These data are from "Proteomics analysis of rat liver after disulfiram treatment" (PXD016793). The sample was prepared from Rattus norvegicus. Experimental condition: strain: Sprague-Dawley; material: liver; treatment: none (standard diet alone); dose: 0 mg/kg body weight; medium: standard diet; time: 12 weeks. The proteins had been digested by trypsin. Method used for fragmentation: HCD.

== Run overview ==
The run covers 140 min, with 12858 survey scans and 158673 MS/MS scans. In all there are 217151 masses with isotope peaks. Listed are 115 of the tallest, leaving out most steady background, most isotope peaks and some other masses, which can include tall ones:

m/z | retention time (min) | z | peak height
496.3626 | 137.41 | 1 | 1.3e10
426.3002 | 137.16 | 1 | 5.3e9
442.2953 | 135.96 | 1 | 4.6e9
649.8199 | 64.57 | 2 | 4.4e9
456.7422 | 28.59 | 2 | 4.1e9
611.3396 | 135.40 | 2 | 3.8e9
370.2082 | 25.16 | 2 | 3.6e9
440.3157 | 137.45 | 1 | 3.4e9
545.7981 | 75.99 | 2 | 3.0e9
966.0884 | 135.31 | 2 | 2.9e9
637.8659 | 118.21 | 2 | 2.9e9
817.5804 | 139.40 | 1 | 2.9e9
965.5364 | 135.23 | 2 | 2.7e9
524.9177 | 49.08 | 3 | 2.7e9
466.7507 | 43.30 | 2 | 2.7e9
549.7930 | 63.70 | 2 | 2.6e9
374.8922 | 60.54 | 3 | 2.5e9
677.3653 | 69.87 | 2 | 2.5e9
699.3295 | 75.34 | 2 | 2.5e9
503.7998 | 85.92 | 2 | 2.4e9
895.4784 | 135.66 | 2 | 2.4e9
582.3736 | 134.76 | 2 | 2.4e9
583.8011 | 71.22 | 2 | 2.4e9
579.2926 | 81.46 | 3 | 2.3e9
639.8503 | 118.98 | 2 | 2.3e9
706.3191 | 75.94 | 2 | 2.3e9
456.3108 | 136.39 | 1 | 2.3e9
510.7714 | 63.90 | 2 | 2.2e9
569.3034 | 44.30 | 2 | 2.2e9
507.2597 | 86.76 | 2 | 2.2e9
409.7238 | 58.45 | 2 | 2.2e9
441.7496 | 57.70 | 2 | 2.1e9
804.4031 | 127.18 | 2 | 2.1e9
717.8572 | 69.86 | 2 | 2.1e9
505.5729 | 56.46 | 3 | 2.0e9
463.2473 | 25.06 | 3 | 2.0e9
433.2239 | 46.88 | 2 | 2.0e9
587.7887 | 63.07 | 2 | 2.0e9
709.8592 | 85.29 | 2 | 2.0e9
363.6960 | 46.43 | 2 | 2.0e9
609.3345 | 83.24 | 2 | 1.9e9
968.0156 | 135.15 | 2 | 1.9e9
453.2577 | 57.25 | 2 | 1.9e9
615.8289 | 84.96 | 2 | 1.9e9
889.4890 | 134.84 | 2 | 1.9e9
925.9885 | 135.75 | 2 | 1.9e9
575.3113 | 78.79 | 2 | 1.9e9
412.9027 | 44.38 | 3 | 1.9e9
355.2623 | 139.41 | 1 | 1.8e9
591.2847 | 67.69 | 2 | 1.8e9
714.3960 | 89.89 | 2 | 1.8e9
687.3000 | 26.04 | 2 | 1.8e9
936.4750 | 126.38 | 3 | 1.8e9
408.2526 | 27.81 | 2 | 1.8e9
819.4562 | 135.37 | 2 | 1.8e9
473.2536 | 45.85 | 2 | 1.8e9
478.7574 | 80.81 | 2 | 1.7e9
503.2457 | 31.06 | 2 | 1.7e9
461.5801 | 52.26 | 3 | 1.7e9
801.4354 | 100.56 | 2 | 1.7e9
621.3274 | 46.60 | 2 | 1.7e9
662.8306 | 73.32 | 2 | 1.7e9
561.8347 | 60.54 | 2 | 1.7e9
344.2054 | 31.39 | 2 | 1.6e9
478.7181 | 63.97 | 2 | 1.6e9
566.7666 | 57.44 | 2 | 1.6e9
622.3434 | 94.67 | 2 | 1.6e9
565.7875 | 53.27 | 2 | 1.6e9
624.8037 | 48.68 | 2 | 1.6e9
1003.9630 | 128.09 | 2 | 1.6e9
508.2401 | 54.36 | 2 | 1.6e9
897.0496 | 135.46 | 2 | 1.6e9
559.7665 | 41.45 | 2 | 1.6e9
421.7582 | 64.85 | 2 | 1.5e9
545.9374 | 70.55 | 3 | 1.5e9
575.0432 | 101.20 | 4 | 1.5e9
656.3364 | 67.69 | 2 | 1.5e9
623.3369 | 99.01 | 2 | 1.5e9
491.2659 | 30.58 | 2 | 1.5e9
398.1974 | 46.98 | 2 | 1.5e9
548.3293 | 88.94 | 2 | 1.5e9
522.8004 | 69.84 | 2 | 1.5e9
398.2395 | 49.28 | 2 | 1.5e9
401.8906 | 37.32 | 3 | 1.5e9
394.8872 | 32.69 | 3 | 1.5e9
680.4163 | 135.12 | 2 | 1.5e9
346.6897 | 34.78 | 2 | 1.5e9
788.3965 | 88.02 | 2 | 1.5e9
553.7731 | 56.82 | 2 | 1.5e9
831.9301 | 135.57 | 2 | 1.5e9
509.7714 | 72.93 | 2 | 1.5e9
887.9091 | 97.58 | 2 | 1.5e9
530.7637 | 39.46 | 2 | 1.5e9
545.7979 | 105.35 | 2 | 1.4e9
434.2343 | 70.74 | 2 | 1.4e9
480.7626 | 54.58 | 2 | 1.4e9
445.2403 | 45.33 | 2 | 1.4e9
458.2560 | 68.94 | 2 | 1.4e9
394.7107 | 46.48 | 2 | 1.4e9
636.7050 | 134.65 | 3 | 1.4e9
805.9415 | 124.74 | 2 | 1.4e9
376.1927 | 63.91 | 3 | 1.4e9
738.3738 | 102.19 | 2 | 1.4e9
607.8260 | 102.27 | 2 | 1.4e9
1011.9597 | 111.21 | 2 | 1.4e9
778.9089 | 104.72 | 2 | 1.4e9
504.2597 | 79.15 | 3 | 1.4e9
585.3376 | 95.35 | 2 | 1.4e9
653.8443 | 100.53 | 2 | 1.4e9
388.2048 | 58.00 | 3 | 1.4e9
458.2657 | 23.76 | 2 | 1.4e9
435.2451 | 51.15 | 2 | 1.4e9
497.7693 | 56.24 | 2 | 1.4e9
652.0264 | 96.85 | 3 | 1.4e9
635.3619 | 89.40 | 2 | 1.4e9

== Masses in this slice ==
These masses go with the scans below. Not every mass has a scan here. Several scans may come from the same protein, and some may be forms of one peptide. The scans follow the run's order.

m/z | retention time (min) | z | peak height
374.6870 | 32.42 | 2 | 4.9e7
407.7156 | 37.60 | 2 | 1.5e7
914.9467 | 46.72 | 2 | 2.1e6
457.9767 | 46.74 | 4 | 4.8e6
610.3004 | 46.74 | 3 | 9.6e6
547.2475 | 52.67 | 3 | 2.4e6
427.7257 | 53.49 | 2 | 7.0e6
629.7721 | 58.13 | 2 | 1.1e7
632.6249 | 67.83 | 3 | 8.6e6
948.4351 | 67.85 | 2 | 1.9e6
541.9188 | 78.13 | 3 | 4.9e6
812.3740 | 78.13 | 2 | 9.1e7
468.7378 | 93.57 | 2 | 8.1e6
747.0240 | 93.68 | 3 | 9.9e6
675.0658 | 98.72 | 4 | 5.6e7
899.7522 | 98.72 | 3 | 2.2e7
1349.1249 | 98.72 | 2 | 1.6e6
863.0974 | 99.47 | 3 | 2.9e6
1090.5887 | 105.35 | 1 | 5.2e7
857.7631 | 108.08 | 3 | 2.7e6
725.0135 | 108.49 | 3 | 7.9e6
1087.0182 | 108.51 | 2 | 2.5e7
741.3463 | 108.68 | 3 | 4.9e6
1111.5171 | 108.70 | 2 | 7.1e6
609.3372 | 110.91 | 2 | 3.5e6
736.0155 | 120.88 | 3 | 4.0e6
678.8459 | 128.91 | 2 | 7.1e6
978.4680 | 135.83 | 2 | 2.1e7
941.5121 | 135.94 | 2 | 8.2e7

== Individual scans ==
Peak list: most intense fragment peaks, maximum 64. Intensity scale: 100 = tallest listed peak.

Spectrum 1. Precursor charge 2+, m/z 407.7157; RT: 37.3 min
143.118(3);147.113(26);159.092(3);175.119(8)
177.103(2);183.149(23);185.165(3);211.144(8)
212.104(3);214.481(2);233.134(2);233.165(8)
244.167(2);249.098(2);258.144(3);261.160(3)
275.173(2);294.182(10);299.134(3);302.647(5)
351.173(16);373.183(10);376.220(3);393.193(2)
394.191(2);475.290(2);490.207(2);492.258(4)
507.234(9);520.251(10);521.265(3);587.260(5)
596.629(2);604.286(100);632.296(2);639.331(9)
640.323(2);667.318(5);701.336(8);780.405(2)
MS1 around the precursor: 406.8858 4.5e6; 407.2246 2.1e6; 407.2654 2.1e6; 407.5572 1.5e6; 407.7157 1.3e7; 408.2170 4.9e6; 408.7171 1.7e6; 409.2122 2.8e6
Proposed peptide: LPPNSMR (prob. 99%)
Protein: Enoyl-CoA delta isomerase 2 (Eci2, Q5XIC0)
Fragment annotation:
175.119,y1
393.193,y3
507.234,y4
604.286,y5
302.647,y5++
701.336,y6
351.173,y6++
211.144,b2
490.207,y4-NH3
587.260,y5-NH3
183.149,a2
212.104,int PN
299.134,int PNS

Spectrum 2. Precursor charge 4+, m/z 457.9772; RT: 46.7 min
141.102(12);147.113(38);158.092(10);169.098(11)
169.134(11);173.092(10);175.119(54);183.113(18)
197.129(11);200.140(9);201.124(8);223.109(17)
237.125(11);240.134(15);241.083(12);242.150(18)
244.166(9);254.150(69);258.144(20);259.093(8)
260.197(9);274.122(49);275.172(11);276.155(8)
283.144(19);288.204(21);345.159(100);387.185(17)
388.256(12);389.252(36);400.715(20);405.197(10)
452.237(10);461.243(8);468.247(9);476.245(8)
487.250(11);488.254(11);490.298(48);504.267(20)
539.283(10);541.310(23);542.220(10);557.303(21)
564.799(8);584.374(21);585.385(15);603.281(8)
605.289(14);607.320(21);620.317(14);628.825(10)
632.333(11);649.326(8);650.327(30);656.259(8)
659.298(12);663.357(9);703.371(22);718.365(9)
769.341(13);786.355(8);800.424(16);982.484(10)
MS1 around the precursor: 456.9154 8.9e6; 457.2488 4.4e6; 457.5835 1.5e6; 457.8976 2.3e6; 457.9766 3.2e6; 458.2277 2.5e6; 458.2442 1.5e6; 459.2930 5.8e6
Proposed peptide: EKLHAVNEEEC(cam)TTLR (prob. 99%)
Protein: Enoyl-CoA delta isomerase 2 (Eci2, Q5XIC0)
Fragment annotation:
175.119,y1
288.204,y2
389.252,y3
490.298,y4
650.327,y5
258.144,b2
461.243,b8++
158.092,y1-NH3
240.134,b2-H2O
452.237,b8-H2O++

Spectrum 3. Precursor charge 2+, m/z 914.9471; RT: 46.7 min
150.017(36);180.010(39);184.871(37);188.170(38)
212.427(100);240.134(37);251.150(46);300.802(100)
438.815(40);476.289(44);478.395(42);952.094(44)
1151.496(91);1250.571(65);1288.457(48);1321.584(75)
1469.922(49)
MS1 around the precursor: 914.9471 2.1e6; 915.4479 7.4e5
Proposed peptide: EKLHAVNEEEC(cam)TTLR (prob. 60%)
Protein: Enoyl-CoA delta isomerase 2 (Eci2, Q5XIC0), if the peptide is right
Fragment annotation:
1151.496,y9
1250.571,y10
1321.584,y11
240.134,b2-H2O

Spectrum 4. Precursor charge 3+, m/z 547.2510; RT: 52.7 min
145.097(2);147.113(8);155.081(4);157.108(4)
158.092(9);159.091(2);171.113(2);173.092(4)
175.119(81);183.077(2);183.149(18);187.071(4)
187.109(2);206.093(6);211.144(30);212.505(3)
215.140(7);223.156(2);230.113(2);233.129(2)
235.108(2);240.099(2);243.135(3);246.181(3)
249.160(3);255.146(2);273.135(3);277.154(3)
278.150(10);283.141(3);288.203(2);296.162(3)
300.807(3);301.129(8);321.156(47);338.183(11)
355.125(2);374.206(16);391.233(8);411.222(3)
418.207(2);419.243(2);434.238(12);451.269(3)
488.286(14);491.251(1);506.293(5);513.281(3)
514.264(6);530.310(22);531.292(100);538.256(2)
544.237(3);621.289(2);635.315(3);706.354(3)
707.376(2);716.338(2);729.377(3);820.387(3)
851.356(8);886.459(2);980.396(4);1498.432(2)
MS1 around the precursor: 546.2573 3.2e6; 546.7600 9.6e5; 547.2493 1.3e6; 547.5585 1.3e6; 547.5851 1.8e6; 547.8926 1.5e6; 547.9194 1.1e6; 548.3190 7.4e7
Proposed peptide: ATQQDFENAM(ox)NQVK (prob. 90%)
Protein: Enoyl-CoA delta isomerase 2 (Eci2, Q5XIC0)
Fragment annotation:
147.113,y1
246.181,y2
488.286,y4
635.315,y5
706.354,y6
820.387,y7
173.092,b2
544.237,b5
155.081,b2-H2O
283.141,b3-H2O
145.097,a2

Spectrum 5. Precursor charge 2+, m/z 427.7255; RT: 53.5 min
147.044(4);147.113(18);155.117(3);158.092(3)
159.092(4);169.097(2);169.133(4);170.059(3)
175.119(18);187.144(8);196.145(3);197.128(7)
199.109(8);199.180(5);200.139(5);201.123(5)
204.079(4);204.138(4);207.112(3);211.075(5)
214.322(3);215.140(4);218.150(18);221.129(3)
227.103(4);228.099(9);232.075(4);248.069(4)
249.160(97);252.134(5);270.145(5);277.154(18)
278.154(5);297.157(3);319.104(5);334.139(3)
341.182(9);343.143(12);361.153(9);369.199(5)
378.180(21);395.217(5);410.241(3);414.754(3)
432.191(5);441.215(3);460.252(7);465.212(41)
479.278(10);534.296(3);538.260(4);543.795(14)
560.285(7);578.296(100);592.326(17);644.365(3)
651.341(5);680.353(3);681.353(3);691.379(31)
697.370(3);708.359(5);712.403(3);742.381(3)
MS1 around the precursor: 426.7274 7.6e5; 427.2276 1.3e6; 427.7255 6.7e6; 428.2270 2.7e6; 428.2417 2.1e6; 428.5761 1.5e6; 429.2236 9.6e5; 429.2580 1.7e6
Proposed peptide: YLLSC(cam)AK (prob. 99%)
Protein: Solute carrier family 22 member 7 (Slc22a7, Q5RLM2)
Fragment annotation:
147.113,y1
218.150,y2
378.180,y3
465.212,y4
578.296,y5
691.379,y6
277.154,b2
200.139,y2-H2O
201.123,y2-NH3
361.153,y3-NH3
560.285,y5-H2O
249.160,a2
204.079,int C(cam)A-CO
232.075,int C(cam)A
248.069,int SC(cam)
319.104,int SC(cam)A
432.191,int LSC(cam)A

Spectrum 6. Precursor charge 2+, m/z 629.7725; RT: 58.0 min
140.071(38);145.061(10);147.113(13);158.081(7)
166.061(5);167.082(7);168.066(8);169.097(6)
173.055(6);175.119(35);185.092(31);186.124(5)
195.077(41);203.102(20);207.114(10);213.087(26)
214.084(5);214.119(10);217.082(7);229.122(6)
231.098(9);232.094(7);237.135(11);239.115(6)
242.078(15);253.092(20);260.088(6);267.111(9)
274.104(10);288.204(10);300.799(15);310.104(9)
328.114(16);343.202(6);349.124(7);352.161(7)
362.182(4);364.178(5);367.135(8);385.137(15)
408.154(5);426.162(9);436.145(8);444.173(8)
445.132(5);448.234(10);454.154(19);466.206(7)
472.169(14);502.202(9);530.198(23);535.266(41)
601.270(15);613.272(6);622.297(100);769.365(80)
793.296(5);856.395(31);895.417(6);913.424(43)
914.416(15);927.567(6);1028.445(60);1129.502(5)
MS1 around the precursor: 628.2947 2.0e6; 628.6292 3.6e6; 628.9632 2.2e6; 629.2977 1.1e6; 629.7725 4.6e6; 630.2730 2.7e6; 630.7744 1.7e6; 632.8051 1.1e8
Proposed peptide: ETDGSFSSC(cam)LR (prob. 99%)
Protein: Solute carrier family 22 member 7 (Slc22a7, Q5RLM2)
Fragment annotation:
175.119,y1
288.204,y2
448.234,y3
535.266,y4
622.297,y5
769.365,y6
856.395,y7
913.424,y8
1028.445,y9
1129.502,y10
231.098,b2
895.417,y8-H2O
213.087,b2-H2O
328.114,b3-H2O
385.137,b4-H2O
472.169,b5-H2O
793.296,b8-H2O
203.102,a2
145.061,int GS
173.055,int DG
217.082,int TD
242.078,int DGS-H2O
260.088,int DGS
274.104,int TDG

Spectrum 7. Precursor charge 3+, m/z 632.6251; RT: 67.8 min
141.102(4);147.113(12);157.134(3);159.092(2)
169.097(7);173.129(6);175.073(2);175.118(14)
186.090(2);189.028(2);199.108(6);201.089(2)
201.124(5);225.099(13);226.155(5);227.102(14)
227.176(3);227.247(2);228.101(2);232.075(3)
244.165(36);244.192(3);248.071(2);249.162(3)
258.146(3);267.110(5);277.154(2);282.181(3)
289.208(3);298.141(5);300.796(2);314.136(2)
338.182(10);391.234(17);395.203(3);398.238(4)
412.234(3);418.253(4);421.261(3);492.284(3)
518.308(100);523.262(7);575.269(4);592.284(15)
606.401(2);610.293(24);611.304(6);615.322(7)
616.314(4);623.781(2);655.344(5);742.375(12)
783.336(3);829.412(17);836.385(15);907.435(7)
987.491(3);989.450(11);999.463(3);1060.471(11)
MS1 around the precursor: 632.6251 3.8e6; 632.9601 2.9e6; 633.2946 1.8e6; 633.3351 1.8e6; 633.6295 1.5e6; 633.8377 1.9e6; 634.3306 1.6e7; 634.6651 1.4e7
Proposed peptide: SHLGQSPEAC(cam)SSYTFPK (prob. 99%)
Protein: Enoyl-CoA delta isomerase 2 (Eci2, Q5XIC0)
Fragment annotation:
147.113,y1
244.165,y2
391.234,y3
492.284,y4
655.344,y5
742.375,y6
829.412,y7
989.450,y8
1060.471,y9
225.099,b2
338.182,b3
395.203,b4
523.262,b5
610.293,b6
836.385,b8
907.435,b9
226.155,y2-H2O
592.284,b6-H2O
175.073,int SS
199.108,int PE-CO
201.089,int EA
227.102,int PE
232.075,int AC(cam)
248.071,int C(cam)S
298.141,int PEA
314.136,int SPE

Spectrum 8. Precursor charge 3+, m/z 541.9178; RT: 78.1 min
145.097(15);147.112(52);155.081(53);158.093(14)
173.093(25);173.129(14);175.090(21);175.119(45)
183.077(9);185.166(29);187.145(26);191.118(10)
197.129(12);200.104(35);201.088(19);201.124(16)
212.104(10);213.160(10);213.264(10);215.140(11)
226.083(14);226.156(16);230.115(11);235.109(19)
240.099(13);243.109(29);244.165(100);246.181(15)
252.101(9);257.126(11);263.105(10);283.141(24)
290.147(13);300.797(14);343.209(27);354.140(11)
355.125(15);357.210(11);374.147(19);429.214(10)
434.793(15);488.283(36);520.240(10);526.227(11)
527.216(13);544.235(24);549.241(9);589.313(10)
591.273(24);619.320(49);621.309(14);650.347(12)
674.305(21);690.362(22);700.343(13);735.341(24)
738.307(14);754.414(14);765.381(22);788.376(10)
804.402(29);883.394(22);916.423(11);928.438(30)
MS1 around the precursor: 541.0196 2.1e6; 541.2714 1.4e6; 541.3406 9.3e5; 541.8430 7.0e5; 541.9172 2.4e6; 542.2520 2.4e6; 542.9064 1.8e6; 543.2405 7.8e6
Relative to scan 4, the neutral mass is about 16.00 Da lighter. The peaks in common include that scan's b2, b5, y1, y2 and y4. Shifted by that mass: scan 4's y5 to 619.320, y6 to 690.362, y7 to 804.402.
Proposed peptide: ATQQDFENAMNQVK (prob. 99%)
Protein: Enoyl-CoA delta isomerase 2 (Eci2, Q5XIC0)
Fragment annotation:
147.112,y1
246.181,y2
488.283,y4
619.320,y5
690.362,y6
804.402,y7
173.093,b2
429.214,b4
544.235,b5
357.210,y3-NH3
916.423,y8-NH3
155.081,b2-H2O
283.141,b3-H2O
526.227,b5-H2O
527.216,b5-NH3
145.097,a2
374.147,int MNQ

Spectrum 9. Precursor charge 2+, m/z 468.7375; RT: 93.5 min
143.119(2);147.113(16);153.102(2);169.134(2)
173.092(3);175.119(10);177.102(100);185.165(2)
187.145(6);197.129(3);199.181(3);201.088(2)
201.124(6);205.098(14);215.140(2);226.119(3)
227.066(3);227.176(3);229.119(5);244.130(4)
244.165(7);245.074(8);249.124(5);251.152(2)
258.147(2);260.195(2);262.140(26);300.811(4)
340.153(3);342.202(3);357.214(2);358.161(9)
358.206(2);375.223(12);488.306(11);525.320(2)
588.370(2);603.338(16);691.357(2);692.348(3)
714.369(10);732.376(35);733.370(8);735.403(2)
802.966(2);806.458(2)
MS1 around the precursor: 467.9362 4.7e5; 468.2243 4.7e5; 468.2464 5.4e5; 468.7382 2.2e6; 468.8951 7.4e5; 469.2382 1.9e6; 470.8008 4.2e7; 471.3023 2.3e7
Proposed peptide: GFEDLLDK (prob. 99%)
Protein: Solute carrier family 22 member 7 (Slc22a7, Q5RLM2)
Fragment annotation:
147.113,y1
262.140,y2
375.223,y3
488.306,y4
603.338,y5
732.376,y6
205.098,b2
244.130,y2-H2O
357.214,y3-H2O
714.369,y6-H2O
177.102,a2
199.181,int LL-CO
201.124,int DL-CO
227.176,int LL
229.119,int DL
340.153,int EDL-H2O
342.202,int DLL
358.161,int EDL

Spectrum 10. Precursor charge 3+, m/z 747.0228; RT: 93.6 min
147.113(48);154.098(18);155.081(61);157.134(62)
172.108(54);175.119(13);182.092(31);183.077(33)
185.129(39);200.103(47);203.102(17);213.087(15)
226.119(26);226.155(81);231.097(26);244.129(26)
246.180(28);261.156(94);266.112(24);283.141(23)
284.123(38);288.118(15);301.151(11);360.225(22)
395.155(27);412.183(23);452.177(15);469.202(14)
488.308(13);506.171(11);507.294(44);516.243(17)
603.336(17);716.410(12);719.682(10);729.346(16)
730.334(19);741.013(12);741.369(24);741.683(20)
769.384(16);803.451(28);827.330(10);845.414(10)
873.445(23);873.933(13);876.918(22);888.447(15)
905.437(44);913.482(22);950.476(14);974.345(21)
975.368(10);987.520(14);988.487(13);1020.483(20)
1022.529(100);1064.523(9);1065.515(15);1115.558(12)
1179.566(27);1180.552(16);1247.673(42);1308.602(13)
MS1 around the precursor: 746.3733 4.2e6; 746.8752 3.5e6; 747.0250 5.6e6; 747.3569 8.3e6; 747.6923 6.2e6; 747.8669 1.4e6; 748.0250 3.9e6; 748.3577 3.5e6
Proposed peptide: QATEGPC(cam)TM(ox)PKPGVFDFVNK (prob. 99%)
Protein: Enoyl-CoA delta isomerase 2 (Eci2, Q5XIC0)
Fragment annotation:
147.113,y1
261.156,y2
360.225,y3
507.294,y4
769.384,y6
1022.529,y9
1247.673,y11
876.918,y15++
905.437,y16++
1020.483,y18++
200.103,b2
301.151,b3
244.129,y2-NH3
988.487,y18-CH4SO++
182.092,b2-H2O
183.077,b2-NH3
283.141,b3-H2O
284.123,b3-NH3
412.183,b4-H2O
469.202,b5-H2O
827.330,b8-H2O
172.108,a2
741.013,p-H2O+++
155.081,int GP
203.102,int TE-CO
213.087,int TE-H2O
226.155,int PK
231.097,int TE
288.118,int TEG
506.171,int PC(cam)TM(ox)
516.243,int PGVFD
Apparently also in the isolation window: ALENNM(ox)SLDEIVK [z=2] - b2 185.129, y2 246.180, y4 488.308, y5 603.336, y7 803.451, y9 1064.523

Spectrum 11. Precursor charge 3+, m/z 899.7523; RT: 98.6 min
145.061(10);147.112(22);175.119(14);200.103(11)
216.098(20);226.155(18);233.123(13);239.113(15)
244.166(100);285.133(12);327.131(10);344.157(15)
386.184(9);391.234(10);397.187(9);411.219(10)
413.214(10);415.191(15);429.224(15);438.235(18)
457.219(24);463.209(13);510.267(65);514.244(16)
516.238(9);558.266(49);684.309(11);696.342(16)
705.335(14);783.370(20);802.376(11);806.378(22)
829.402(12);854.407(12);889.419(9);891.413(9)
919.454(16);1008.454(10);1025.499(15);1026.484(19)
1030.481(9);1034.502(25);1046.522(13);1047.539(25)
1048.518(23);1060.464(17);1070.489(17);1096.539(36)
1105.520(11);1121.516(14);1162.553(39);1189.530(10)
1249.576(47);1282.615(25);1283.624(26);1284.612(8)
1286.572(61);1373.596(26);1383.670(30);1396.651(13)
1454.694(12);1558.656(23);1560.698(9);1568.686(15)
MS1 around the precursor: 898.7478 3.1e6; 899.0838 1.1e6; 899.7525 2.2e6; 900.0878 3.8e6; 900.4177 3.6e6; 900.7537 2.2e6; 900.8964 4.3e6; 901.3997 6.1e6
Relative to scan 7, the neutral mass is about 801.38 Da heavier. The peaks in common include scan 7's y1, y2, y3, y7 and y9. Shifted by that mass: that scan's b2 to 1026.484 (b9 here).
Proposed peptide: ATFHTPFSHLGQSPEAC(cam)SSYTFPK (prob. 99%)
Protein: Enoyl-CoA delta isomerase 2 (Eci2, Q5XIC0)
Fragment annotation:
147.112,y1
244.166,y2
391.234,y3
829.402,y7
1060.464,y9
1189.530,y10
1286.572,y11
1373.596,y12
1558.656,y14
1070.489,y19++
457.219,b4
558.266,b5
802.376,b7
889.419,b8
1026.484,b9
226.155,y2-H2O
1008.454,b9-H2O
429.224,a4
386.184,int TFH
Apparently also in the isolation window: SGAQATWAELSWPHEK [z=2] - b2 145.061, b3 216.098, b4 344.157, y3 413.214, b5 415.191, y4 510.267, b6 516.238, y5 696.342, y8 1025.499, y9 1096.539, y10 1282.615, y11 1383.670, y12 1454.694

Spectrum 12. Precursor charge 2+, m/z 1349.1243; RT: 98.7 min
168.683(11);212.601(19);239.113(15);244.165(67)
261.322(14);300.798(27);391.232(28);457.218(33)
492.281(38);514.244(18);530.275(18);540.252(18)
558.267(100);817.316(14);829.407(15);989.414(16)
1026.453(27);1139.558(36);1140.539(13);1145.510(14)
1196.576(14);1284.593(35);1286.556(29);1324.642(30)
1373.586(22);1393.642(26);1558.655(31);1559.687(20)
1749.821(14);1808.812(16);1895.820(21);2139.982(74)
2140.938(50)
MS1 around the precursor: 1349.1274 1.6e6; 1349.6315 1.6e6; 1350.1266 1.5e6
The same neutral mass as scan 11, in a different charge state and at about the same time. The peaks in common include scan 11's b4, b5, y2, y3, y7, y11, y12 and y14.
Proposed peptide: ATFHTPFSHLGQSPEAC(cam)SSYTFPK (prob. 90%)
Protein: Enoyl-CoA delta isomerase 2 (Eci2, Q5XIC0)
Fragment annotation:
244.165,y2
391.232,y3
492.281,y4
829.407,y7
1286.556,y11
1373.586,y12
1558.655,y14
1808.812,y16
2139.982,y19
457.218,b4
558.267,b5
1139.558,b10
1196.576,b11
1324.642,b12
540.252,b5-H2O
1393.642,b13-H2O
1145.510,b21-NH3++
239.113,int HT

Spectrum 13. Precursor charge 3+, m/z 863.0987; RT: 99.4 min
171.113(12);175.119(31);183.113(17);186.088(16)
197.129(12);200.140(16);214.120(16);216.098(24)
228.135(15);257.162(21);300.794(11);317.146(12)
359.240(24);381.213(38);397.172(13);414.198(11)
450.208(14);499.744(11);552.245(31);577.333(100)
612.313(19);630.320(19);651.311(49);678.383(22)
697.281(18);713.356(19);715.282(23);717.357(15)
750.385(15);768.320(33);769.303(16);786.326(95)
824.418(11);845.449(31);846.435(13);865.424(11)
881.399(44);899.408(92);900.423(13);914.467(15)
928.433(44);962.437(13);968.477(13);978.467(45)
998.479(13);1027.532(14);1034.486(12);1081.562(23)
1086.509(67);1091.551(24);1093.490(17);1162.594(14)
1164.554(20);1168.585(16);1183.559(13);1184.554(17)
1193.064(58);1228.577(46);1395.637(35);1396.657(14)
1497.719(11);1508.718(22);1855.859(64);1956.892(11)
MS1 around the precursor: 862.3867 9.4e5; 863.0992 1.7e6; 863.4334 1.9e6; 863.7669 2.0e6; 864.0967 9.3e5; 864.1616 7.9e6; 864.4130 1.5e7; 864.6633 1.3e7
Proposed peptide: LN(deam)GRPVGEGSLSQEALNNVVTM(ox)ER (prob. 90%)
Protein: Solute carrier family 22 member 7 (Slc22a7, Q5RLM2)
Fragment annotation:
175.119,y1
552.245,y4
651.311,y5
750.385,y6
978.467,y8
1091.551,y9
1162.594,y10
824.418,b8
968.477,b10
1081.562,b11
1168.585,b12
713.356,b14++
914.467,y8-CH4SO

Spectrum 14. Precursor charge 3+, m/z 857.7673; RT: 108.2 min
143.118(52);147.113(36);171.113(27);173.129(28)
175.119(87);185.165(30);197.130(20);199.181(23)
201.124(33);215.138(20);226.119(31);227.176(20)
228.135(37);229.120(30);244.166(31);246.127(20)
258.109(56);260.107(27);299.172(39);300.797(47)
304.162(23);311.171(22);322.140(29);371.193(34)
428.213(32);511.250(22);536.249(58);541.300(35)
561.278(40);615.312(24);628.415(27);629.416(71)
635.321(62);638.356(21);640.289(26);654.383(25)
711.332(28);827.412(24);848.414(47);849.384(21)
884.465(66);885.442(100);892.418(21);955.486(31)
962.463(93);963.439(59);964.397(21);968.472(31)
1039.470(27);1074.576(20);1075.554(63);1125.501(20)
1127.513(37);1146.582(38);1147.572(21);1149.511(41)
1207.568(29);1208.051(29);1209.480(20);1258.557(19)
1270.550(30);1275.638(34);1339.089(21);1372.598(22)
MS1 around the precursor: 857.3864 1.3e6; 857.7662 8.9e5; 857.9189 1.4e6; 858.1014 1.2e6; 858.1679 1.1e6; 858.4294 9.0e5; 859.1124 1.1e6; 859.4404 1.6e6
Against scan 13, the neutral mass is about 15.99 Da lighter. Recurring here: that scan's b10 and y1. Moved by the same mass: scan 13's y4 to 536.249, y5 to 635.321, y8 to 962.463, y9 to 1075.554, y10 to 1146.582.
Proposed peptide: LN(deam)GRPVGEGSLSQEALNNVVTMER (prob. 80%); else LNGR(cit)PVGEGSLSQEALNNVVTMER (prob. 10%)
Localization is not certain.
Protein: Solute carrier family 22 member 7 (Slc22a7, Q5RLM2)
Fragment annotation (first sequence):
175.119,y1
304.162,y2
536.249,y4
635.321,y5
848.414,y7
962.463,y8
1075.554,y9
1146.582,y10
1275.638,y11
229.120,b2
638.356,b6
968.472,b10
311.171,b6-NH3++
201.124,a2
299.172,int ALN
428.213,int EALN

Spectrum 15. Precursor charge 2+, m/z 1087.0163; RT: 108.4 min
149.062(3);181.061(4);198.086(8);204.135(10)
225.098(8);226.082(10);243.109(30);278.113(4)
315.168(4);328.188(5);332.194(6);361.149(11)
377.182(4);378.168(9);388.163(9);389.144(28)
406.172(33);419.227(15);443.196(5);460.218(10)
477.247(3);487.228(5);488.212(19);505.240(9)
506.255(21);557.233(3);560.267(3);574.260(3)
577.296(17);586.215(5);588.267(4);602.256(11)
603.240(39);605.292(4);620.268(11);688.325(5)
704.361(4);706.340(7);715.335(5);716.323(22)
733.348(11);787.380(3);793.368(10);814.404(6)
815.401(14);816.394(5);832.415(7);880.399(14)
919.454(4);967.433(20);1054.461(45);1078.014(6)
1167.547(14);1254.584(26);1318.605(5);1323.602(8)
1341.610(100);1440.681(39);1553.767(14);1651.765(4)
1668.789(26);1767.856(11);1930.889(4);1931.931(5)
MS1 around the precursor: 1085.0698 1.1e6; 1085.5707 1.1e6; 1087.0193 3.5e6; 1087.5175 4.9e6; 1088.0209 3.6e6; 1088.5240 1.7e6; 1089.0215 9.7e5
Proposed peptide: QNYVDLVSSLSSSSEASSQGK (prob. 99%)
Protein: Enoyl-CoA delta isomerase 2 (Eci2, Q5XIC0)
Fragment annotation:
204.135,y2
332.194,y3
419.227,y4
506.255,y5
577.296,y6
706.340,y7
793.368,y8
880.399,y9
967.433,y10
1054.461,y11
1167.547,y12
1254.584,y13
1341.610,y14
1440.681,y15
1553.767,y16
1668.789,y17
1767.856,y18
243.109,b2
406.172,b3
505.240,b4
620.268,b5
733.348,b6
832.415,b7
919.454,b8
315.168,y3-NH3
560.267,y6-NH3
688.325,y7-H2O
1323.602,y14-H2O
1651.765,y17-NH3
225.098,b2-H2O
226.082,b2-NH3
388.163,b3-H2O
389.144,b3-NH3
487.228,b4-H2O
488.212,b4-NH3
602.256,b5-H2O
603.240,b5-NH3
715.335,b6-H2O
716.323,b6-NH3
814.404,b7-H2O
815.401,b7-NH3
477.247,a4
1078.014,p-H2O++
278.113,int NY
328.188,int VDL
377.182,int NYV
378.168,int YVD

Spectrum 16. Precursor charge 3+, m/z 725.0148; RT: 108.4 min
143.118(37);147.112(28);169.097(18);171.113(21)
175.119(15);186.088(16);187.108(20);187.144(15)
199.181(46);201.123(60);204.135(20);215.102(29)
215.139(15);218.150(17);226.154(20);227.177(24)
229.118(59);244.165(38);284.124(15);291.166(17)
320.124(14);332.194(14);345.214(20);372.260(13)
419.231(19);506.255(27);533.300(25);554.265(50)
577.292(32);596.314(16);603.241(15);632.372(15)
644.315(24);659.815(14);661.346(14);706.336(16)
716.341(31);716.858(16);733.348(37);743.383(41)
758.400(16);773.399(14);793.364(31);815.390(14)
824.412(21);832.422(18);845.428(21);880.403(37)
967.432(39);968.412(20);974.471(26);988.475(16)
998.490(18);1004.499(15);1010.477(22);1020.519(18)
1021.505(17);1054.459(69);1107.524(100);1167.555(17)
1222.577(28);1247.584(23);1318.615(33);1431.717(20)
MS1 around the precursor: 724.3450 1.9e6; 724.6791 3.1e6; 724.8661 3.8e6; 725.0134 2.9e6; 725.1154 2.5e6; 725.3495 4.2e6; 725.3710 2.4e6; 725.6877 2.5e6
The same neutral mass as scan 15, in a different charge state and at about the same time. The peaks in common include scan 15's y5, y6, y7, y8, y9, y10, y11 and y12.
Proposed peptide: QNYVDLVSSLSSSSEASSQGK (prob. 99%)
Protein: Enoyl-CoA delta isomerase 2 (Eci2, Q5XIC0)
Fragment annotation:
147.112,y1
204.135,y2
332.194,y3
419.231,y4
506.255,y5
577.292,y6
706.336,y7
793.364,y8
880.403,y9
967.432,y10
1054.459,y11
1167.555,y12
644.315,y19+++
733.348,b6
832.422,b7
187.108,y2-NH3
603.241,b5-NH3
815.390,b7-NH3
988.475,b9-H2O
Apparently also in the isolation window: VDGQQTIIAC(cam)IESHQFQAK [z=3] - b2 215.102, y2 218.150, y7 845.428, y8 974.471, y10 1247.584, y11 1318.615

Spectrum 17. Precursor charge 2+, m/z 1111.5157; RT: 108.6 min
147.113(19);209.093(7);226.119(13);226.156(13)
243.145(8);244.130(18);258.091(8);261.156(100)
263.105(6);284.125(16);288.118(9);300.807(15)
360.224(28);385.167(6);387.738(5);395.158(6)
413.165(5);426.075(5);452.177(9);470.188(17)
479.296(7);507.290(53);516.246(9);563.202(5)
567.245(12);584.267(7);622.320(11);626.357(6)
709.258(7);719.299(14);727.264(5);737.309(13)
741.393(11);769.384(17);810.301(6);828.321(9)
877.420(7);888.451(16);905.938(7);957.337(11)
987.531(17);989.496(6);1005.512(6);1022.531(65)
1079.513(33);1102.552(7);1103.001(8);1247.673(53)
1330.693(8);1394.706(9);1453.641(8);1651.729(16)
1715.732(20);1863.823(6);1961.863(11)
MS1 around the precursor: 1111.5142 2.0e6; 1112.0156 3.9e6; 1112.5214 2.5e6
Relative to scan 10, the neutral mass is about 17.03 Da lighter. The peaks in common include scan 10's y1, y2, y3, y4, y6, y9 and y11. Shifted by that mass: scan 10's b3 to 284.125.
Proposed peptide: (pyro)-QATEGPC(cam)TM(ox)PKPGVFDFVNK (prob. 99%)
Protein: Enoyl-CoA delta isomerase 2 (Eci2, Q5XIC0)
Fragment annotation:
147.113,y1
261.156,y2
360.224,y3
507.290,y4
622.320,y5
769.384,y6
1022.531,y9
1247.673,y11
1394.706,y12
284.125,b3
413.165,b4
470.188,b5
567.245,b6
727.264,b7
828.321,b8
1453.641,b14
1715.732,b16
1961.863,b18
243.145,y2-H2O
244.130,y2-NH3
1005.512,y9-NH3
395.158,b4-H2O
452.177,b5-H2O
709.258,b7-H2O
810.301,b8-H2O
957.337,b9-H2O
1651.729,b16-CH4SO
1079.513,p-CH4SO++
1103.001,p-NH3++
226.156,int PK
258.091,int PC(cam)
288.118,int TEG
479.296,int PKPGV
516.246,int PGVFD

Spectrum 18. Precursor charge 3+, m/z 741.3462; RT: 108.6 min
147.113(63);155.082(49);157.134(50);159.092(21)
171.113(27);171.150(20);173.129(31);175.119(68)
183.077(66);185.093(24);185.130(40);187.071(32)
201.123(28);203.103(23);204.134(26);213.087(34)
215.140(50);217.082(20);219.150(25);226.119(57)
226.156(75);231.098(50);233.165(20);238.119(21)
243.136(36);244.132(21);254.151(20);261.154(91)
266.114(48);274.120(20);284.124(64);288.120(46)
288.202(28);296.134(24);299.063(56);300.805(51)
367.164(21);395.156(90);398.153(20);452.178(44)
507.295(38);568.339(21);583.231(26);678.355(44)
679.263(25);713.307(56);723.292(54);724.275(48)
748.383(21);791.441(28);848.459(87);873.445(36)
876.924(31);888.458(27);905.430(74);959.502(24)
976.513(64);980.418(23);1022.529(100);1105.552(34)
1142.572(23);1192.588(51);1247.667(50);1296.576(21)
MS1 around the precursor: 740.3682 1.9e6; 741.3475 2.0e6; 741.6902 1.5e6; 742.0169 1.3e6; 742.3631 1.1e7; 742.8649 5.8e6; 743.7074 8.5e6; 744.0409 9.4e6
Same neutral mass as scan 17, in a different charge state and at about the same time. Shared peaks include that scan's b3, y1, y2, y4, y9 and y11.
Proposed peptide: (pyro)-QATEGPC(cam)TM(ox)PKPGVFDFVNK (prob. 99%)
Protein: Enoyl-CoA delta isomerase 2 (Eci2, Q5XIC0)
Fragment annotation:
147.113,y1
261.154,y2
507.295,y4
254.151,y4++
1022.529,y9
1247.667,y11
748.383,y13++
876.924,y15++
905.430,y16++
183.077,b2
284.124,b3
244.132,y2-NH3
266.114,b3-H2O
395.156,b4-H2O
452.178,b5-H2O
155.082,a2
288.120,int TEG

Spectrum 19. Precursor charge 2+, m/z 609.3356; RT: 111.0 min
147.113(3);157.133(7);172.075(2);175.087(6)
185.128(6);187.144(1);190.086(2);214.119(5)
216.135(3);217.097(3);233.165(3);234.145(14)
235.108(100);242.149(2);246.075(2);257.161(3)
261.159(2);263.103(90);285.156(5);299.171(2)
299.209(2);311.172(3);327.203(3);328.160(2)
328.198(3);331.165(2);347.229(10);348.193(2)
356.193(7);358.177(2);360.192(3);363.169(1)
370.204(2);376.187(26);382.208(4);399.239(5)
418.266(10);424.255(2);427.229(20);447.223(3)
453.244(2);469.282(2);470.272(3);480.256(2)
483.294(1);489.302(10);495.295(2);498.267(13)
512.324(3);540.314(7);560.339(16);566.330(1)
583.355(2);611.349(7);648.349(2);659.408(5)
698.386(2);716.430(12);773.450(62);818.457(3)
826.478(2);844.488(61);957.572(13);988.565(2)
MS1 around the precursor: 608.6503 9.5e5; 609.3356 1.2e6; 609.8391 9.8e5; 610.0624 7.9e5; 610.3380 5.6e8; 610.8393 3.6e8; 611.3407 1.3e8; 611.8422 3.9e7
Proposed peptide: QTGLGLTALMGR (prob. 60%); else QNLIPFRDSK (prob. 5%)
More than one sequence is compatible with the scan.
Protein: Solute carrier family 22 member 7 (Slc22a7, Q5RLM2), if the peptide is right
Fragment annotation (first sequence):
648.349,y6
818.457,y8
988.565,y10
382.208,b4-H2O

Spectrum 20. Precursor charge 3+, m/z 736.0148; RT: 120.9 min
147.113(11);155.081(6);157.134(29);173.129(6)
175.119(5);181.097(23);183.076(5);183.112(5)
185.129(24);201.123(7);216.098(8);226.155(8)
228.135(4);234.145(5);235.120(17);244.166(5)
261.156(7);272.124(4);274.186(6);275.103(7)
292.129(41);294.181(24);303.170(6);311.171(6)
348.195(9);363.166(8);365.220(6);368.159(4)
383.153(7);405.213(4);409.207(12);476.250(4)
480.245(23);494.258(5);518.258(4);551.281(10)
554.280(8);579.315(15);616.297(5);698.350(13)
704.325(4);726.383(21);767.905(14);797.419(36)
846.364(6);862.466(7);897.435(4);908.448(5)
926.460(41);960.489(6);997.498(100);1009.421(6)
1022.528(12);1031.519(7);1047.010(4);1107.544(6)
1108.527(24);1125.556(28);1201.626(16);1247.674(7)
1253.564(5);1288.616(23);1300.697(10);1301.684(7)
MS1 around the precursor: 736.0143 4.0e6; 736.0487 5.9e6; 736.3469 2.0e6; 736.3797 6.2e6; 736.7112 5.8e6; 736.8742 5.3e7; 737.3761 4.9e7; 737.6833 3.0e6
Against scan 18, the neutral mass is about 15.99 Da lighter. Recurring here: that scan's b2, y1, y2, y9 and y11. Shifted by that mass, divided by the ion's charge: that scan's y16++ to 897.435.
Proposed peptide: (pyro)-QATEGPC(cam)TMPKPGVFDFVNK (prob. 90%)
Protein: Enoyl-CoA delta isomerase 2 (Eci2, Q5XIC0)
Fragment annotation:
147.113,y1
261.156,y2
1022.528,y9
1247.674,y11
897.435,y16++
183.076,b2
908.448,y8-NH3
155.081,a2
Apparently also in the isolation window: ALYQAEAFVADFK [z=2] - b2 185.129, y2 294.181, y3 409.207, b4 476.250, y4 480.245, y5 579.315, y6 726.383, y7 797.419, y8 926.460, y9 997.498, y10 1125.556, y11 1288.616

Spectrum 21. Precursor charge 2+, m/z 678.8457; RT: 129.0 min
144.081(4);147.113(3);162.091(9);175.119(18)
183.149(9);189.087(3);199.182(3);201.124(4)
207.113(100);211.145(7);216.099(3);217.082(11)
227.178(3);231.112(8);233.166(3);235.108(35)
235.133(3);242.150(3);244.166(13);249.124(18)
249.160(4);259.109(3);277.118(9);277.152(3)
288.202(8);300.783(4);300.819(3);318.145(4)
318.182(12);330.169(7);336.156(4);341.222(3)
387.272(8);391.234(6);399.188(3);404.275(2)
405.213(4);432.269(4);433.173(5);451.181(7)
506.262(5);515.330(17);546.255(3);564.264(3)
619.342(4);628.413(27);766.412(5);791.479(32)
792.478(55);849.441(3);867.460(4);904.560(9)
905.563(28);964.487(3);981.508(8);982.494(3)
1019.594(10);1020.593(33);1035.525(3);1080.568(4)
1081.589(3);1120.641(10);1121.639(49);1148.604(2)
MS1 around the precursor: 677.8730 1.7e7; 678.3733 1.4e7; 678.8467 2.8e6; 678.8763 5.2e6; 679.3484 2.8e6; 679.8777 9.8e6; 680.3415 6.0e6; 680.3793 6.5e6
Proposed peptide: EFVNTFIDFPK (prob. 90%)
Protein: Enoyl-CoA delta isomerase 2 (Eci2, Q5XIC0)
Fragment annotation:
147.113,y1
244.166,y2
391.234,y3
506.262,y4
619.342,y5
766.412,y6
867.460,y7
981.508,y8
1080.568,y9
277.118,b2
849.441,y7-H2O
964.487,y8-NH3
259.109,b2-H2O
249.124,a2

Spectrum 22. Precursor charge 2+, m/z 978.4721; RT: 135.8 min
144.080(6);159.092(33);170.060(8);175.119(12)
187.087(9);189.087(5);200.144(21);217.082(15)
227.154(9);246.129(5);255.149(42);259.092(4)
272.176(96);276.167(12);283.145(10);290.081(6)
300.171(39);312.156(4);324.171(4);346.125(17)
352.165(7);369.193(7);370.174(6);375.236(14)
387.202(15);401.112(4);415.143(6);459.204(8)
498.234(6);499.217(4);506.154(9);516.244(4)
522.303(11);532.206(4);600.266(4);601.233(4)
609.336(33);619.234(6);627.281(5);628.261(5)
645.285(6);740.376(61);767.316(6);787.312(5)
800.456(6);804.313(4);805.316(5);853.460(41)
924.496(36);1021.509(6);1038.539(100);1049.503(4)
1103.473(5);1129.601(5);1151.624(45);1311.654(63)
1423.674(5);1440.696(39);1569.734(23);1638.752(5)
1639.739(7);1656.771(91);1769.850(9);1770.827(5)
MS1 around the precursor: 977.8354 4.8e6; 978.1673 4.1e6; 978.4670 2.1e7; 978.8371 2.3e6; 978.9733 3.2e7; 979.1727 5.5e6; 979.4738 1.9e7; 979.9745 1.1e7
Proposed peptide: WLSEEC(cam)INAIMSFVTR (prob. 99%)
Protein: Enoyl-CoA delta isomerase 2 (Eci2, Q5XIC0)
Fragment annotation:
175.119,y1
276.167,y2
375.236,y3
522.303,y4
609.336,y5
740.376,y6
853.460,y7
924.496,y8
1038.539,y9
1151.624,y10
1311.654,y11
1440.696,y12
1569.734,y13
1656.771,y14
1769.850,y15
300.171,b2
387.202,b3
516.244,b4
645.285,b5
805.316,b6
1103.473,b9
1021.509,y9-NH3
1423.674,y12-NH3
1638.752,y14-H2O
1639.739,y14-NH3
369.193,b3-H2O
498.234,b4-H2O
627.281,b5-H2O
787.312,b6-H2O
272.176,a2
189.087,int SE-CO
217.082,int SE
259.092,int EE
290.081,int EC(cam)
346.125,int SEE
459.204,int C(cam)INA
506.154,int SEEC(cam)
532.206,int EEC(cam)I
159.092,imm. W

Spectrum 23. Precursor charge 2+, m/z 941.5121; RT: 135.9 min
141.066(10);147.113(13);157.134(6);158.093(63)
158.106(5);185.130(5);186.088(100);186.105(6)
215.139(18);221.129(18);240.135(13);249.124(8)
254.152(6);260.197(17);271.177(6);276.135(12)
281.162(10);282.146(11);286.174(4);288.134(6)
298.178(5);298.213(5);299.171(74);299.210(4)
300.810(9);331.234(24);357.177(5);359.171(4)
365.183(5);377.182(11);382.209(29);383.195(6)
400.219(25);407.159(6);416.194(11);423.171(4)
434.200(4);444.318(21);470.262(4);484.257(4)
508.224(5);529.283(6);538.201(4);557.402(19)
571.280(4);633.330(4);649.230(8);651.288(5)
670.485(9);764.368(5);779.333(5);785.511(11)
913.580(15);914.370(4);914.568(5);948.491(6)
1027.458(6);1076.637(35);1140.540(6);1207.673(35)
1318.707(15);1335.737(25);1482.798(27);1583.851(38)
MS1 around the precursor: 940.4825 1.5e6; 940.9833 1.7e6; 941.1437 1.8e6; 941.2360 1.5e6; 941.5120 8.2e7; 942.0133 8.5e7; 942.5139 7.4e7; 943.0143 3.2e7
Proposed peptide: NAITFQMYQDIILALK (prob. 99%)
Protein: Enoyl-CoA delta isomerase 2 (Eci2, Q5XIC0)
Fragment annotation:
147.113,y1
260.197,y2
331.234,y3
444.318,y4
557.402,y5
670.485,y6
785.511,y7
913.580,y8
1076.637,y9
1207.673,y10
1335.737,y11
1482.798,y12
1583.851,y13
186.088,b2
299.171,b3
400.219,b4
1318.707,y11-NH3
281.162,b3-H2O
282.146,b3-NH3
382.209,b4-H2O
383.195,b4-NH3
529.283,b5-H2O
158.093,a2
271.177,a3
157.134,int AI-CO
185.130,int AI
215.139,int IT
221.129,int TF-CO
249.124,int TF
276.135,int FQ
286.174,int AIT
298.213,int ILA
357.177,int QDI
359.171,int TFQ-H2O
377.182,int TFQ
407.159,int YQD
423.171,int QMY
470.262,int QDII
508.224,int TFQM

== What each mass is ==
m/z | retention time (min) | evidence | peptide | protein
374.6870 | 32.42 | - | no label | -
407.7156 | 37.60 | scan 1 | LPPNSMR | Eci2
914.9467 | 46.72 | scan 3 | EKLHAVNEEEC(cam)TTLR (uncertain) | Eci2, if the peptide is right
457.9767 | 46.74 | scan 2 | EKLHAVNEEEC(cam)TTLR | Eci2
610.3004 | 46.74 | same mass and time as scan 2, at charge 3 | EKLHAVNEEEC(cam)TTLR | Eci2
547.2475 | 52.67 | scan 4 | ATQQDFENAM(ox)NQVK | Eci2
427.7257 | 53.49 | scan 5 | YLLSC(cam)AK | Slc22a7
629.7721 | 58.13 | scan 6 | ETDGSFSSC(cam)LR | Slc22a7
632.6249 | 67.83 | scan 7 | SHLGQSPEAC(cam)SSYTFPK | Eci2
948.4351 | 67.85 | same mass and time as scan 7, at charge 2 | SHLGQSPEAC(cam)SSYTFPK | Eci2
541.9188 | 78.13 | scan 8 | ATQQDFENAMNQVK | Eci2
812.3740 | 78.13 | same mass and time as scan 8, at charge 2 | ATQQDFENAMNQVK | Eci2
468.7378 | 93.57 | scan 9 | GFEDLLDK | Slc22a7
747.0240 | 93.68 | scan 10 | QATEGPC(cam)TM(ox)PKPGVFDFVNK | Eci2
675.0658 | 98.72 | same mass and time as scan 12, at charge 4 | ATFHTPFSHLGQSPEAC(cam)SSYTFPK | Eci2
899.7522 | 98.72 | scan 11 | ATFHTPFSHLGQSPEAC(cam)SSYTFPK | Eci2
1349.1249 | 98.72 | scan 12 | ATFHTPFSHLGQSPEAC(cam)SSYTFPK | Eci2
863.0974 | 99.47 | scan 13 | LN(deam)GRPVGEGSLSQEALNNVVTM(ox)ER | Slc22a7
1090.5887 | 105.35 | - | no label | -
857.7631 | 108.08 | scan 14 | LN(deam)GRPVGEGSLSQEALNNVVTMER (site uncertain) | Slc22a7
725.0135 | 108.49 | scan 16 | QNYVDLVSSLSSSSEASSQGK | Eci2
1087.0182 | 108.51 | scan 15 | QNYVDLVSSLSSSSEASSQGK | Eci2
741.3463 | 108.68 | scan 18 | (pyro)-QATEGPC(cam)TM(ox)PKPGVFDFVNK | Eci2
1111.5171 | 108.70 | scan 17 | (pyro)-QATEGPC(cam)TM(ox)PKPGVFDFVNK | Eci2
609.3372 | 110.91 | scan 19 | QTGLGLTALMGR (uncertain) | Slc22a7, if the peptide is right
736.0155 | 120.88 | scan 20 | (pyro)-QATEGPC(cam)TMPKPGVFDFVNK | Eci2
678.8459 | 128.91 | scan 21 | EFVNTFIDFPK | Eci2
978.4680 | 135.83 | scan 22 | WLSEEC(cam)INAIMSFVTR | Eci2
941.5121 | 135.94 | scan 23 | NAITFQMYQDIILALK | Eci2

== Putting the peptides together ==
- Scans 1, 2, 4, 7, 8, 10, 11, 12, 15, 16, 17, 18, 20, 21, 22 and 23: 10 peptides of Enoyl-CoA delta isomerase 2 (Eci2, Q5XIC0). These scans cover residues 36-49, 69-88, 107-127, 160-175, 223-233, 263-286, 337-343, 355-369 and 372-387 of its 391 residues. Scan 3 may belong here too.
- Scans 5, 6, 9, 13 and 14: 4 peptides of Solute carrier family 22 member 7 (Slc22a7, Q5RLM2). These scans cover residues 2-9, 72-82 and 295-325 of its 535 residues. Scan 19 may belong here too.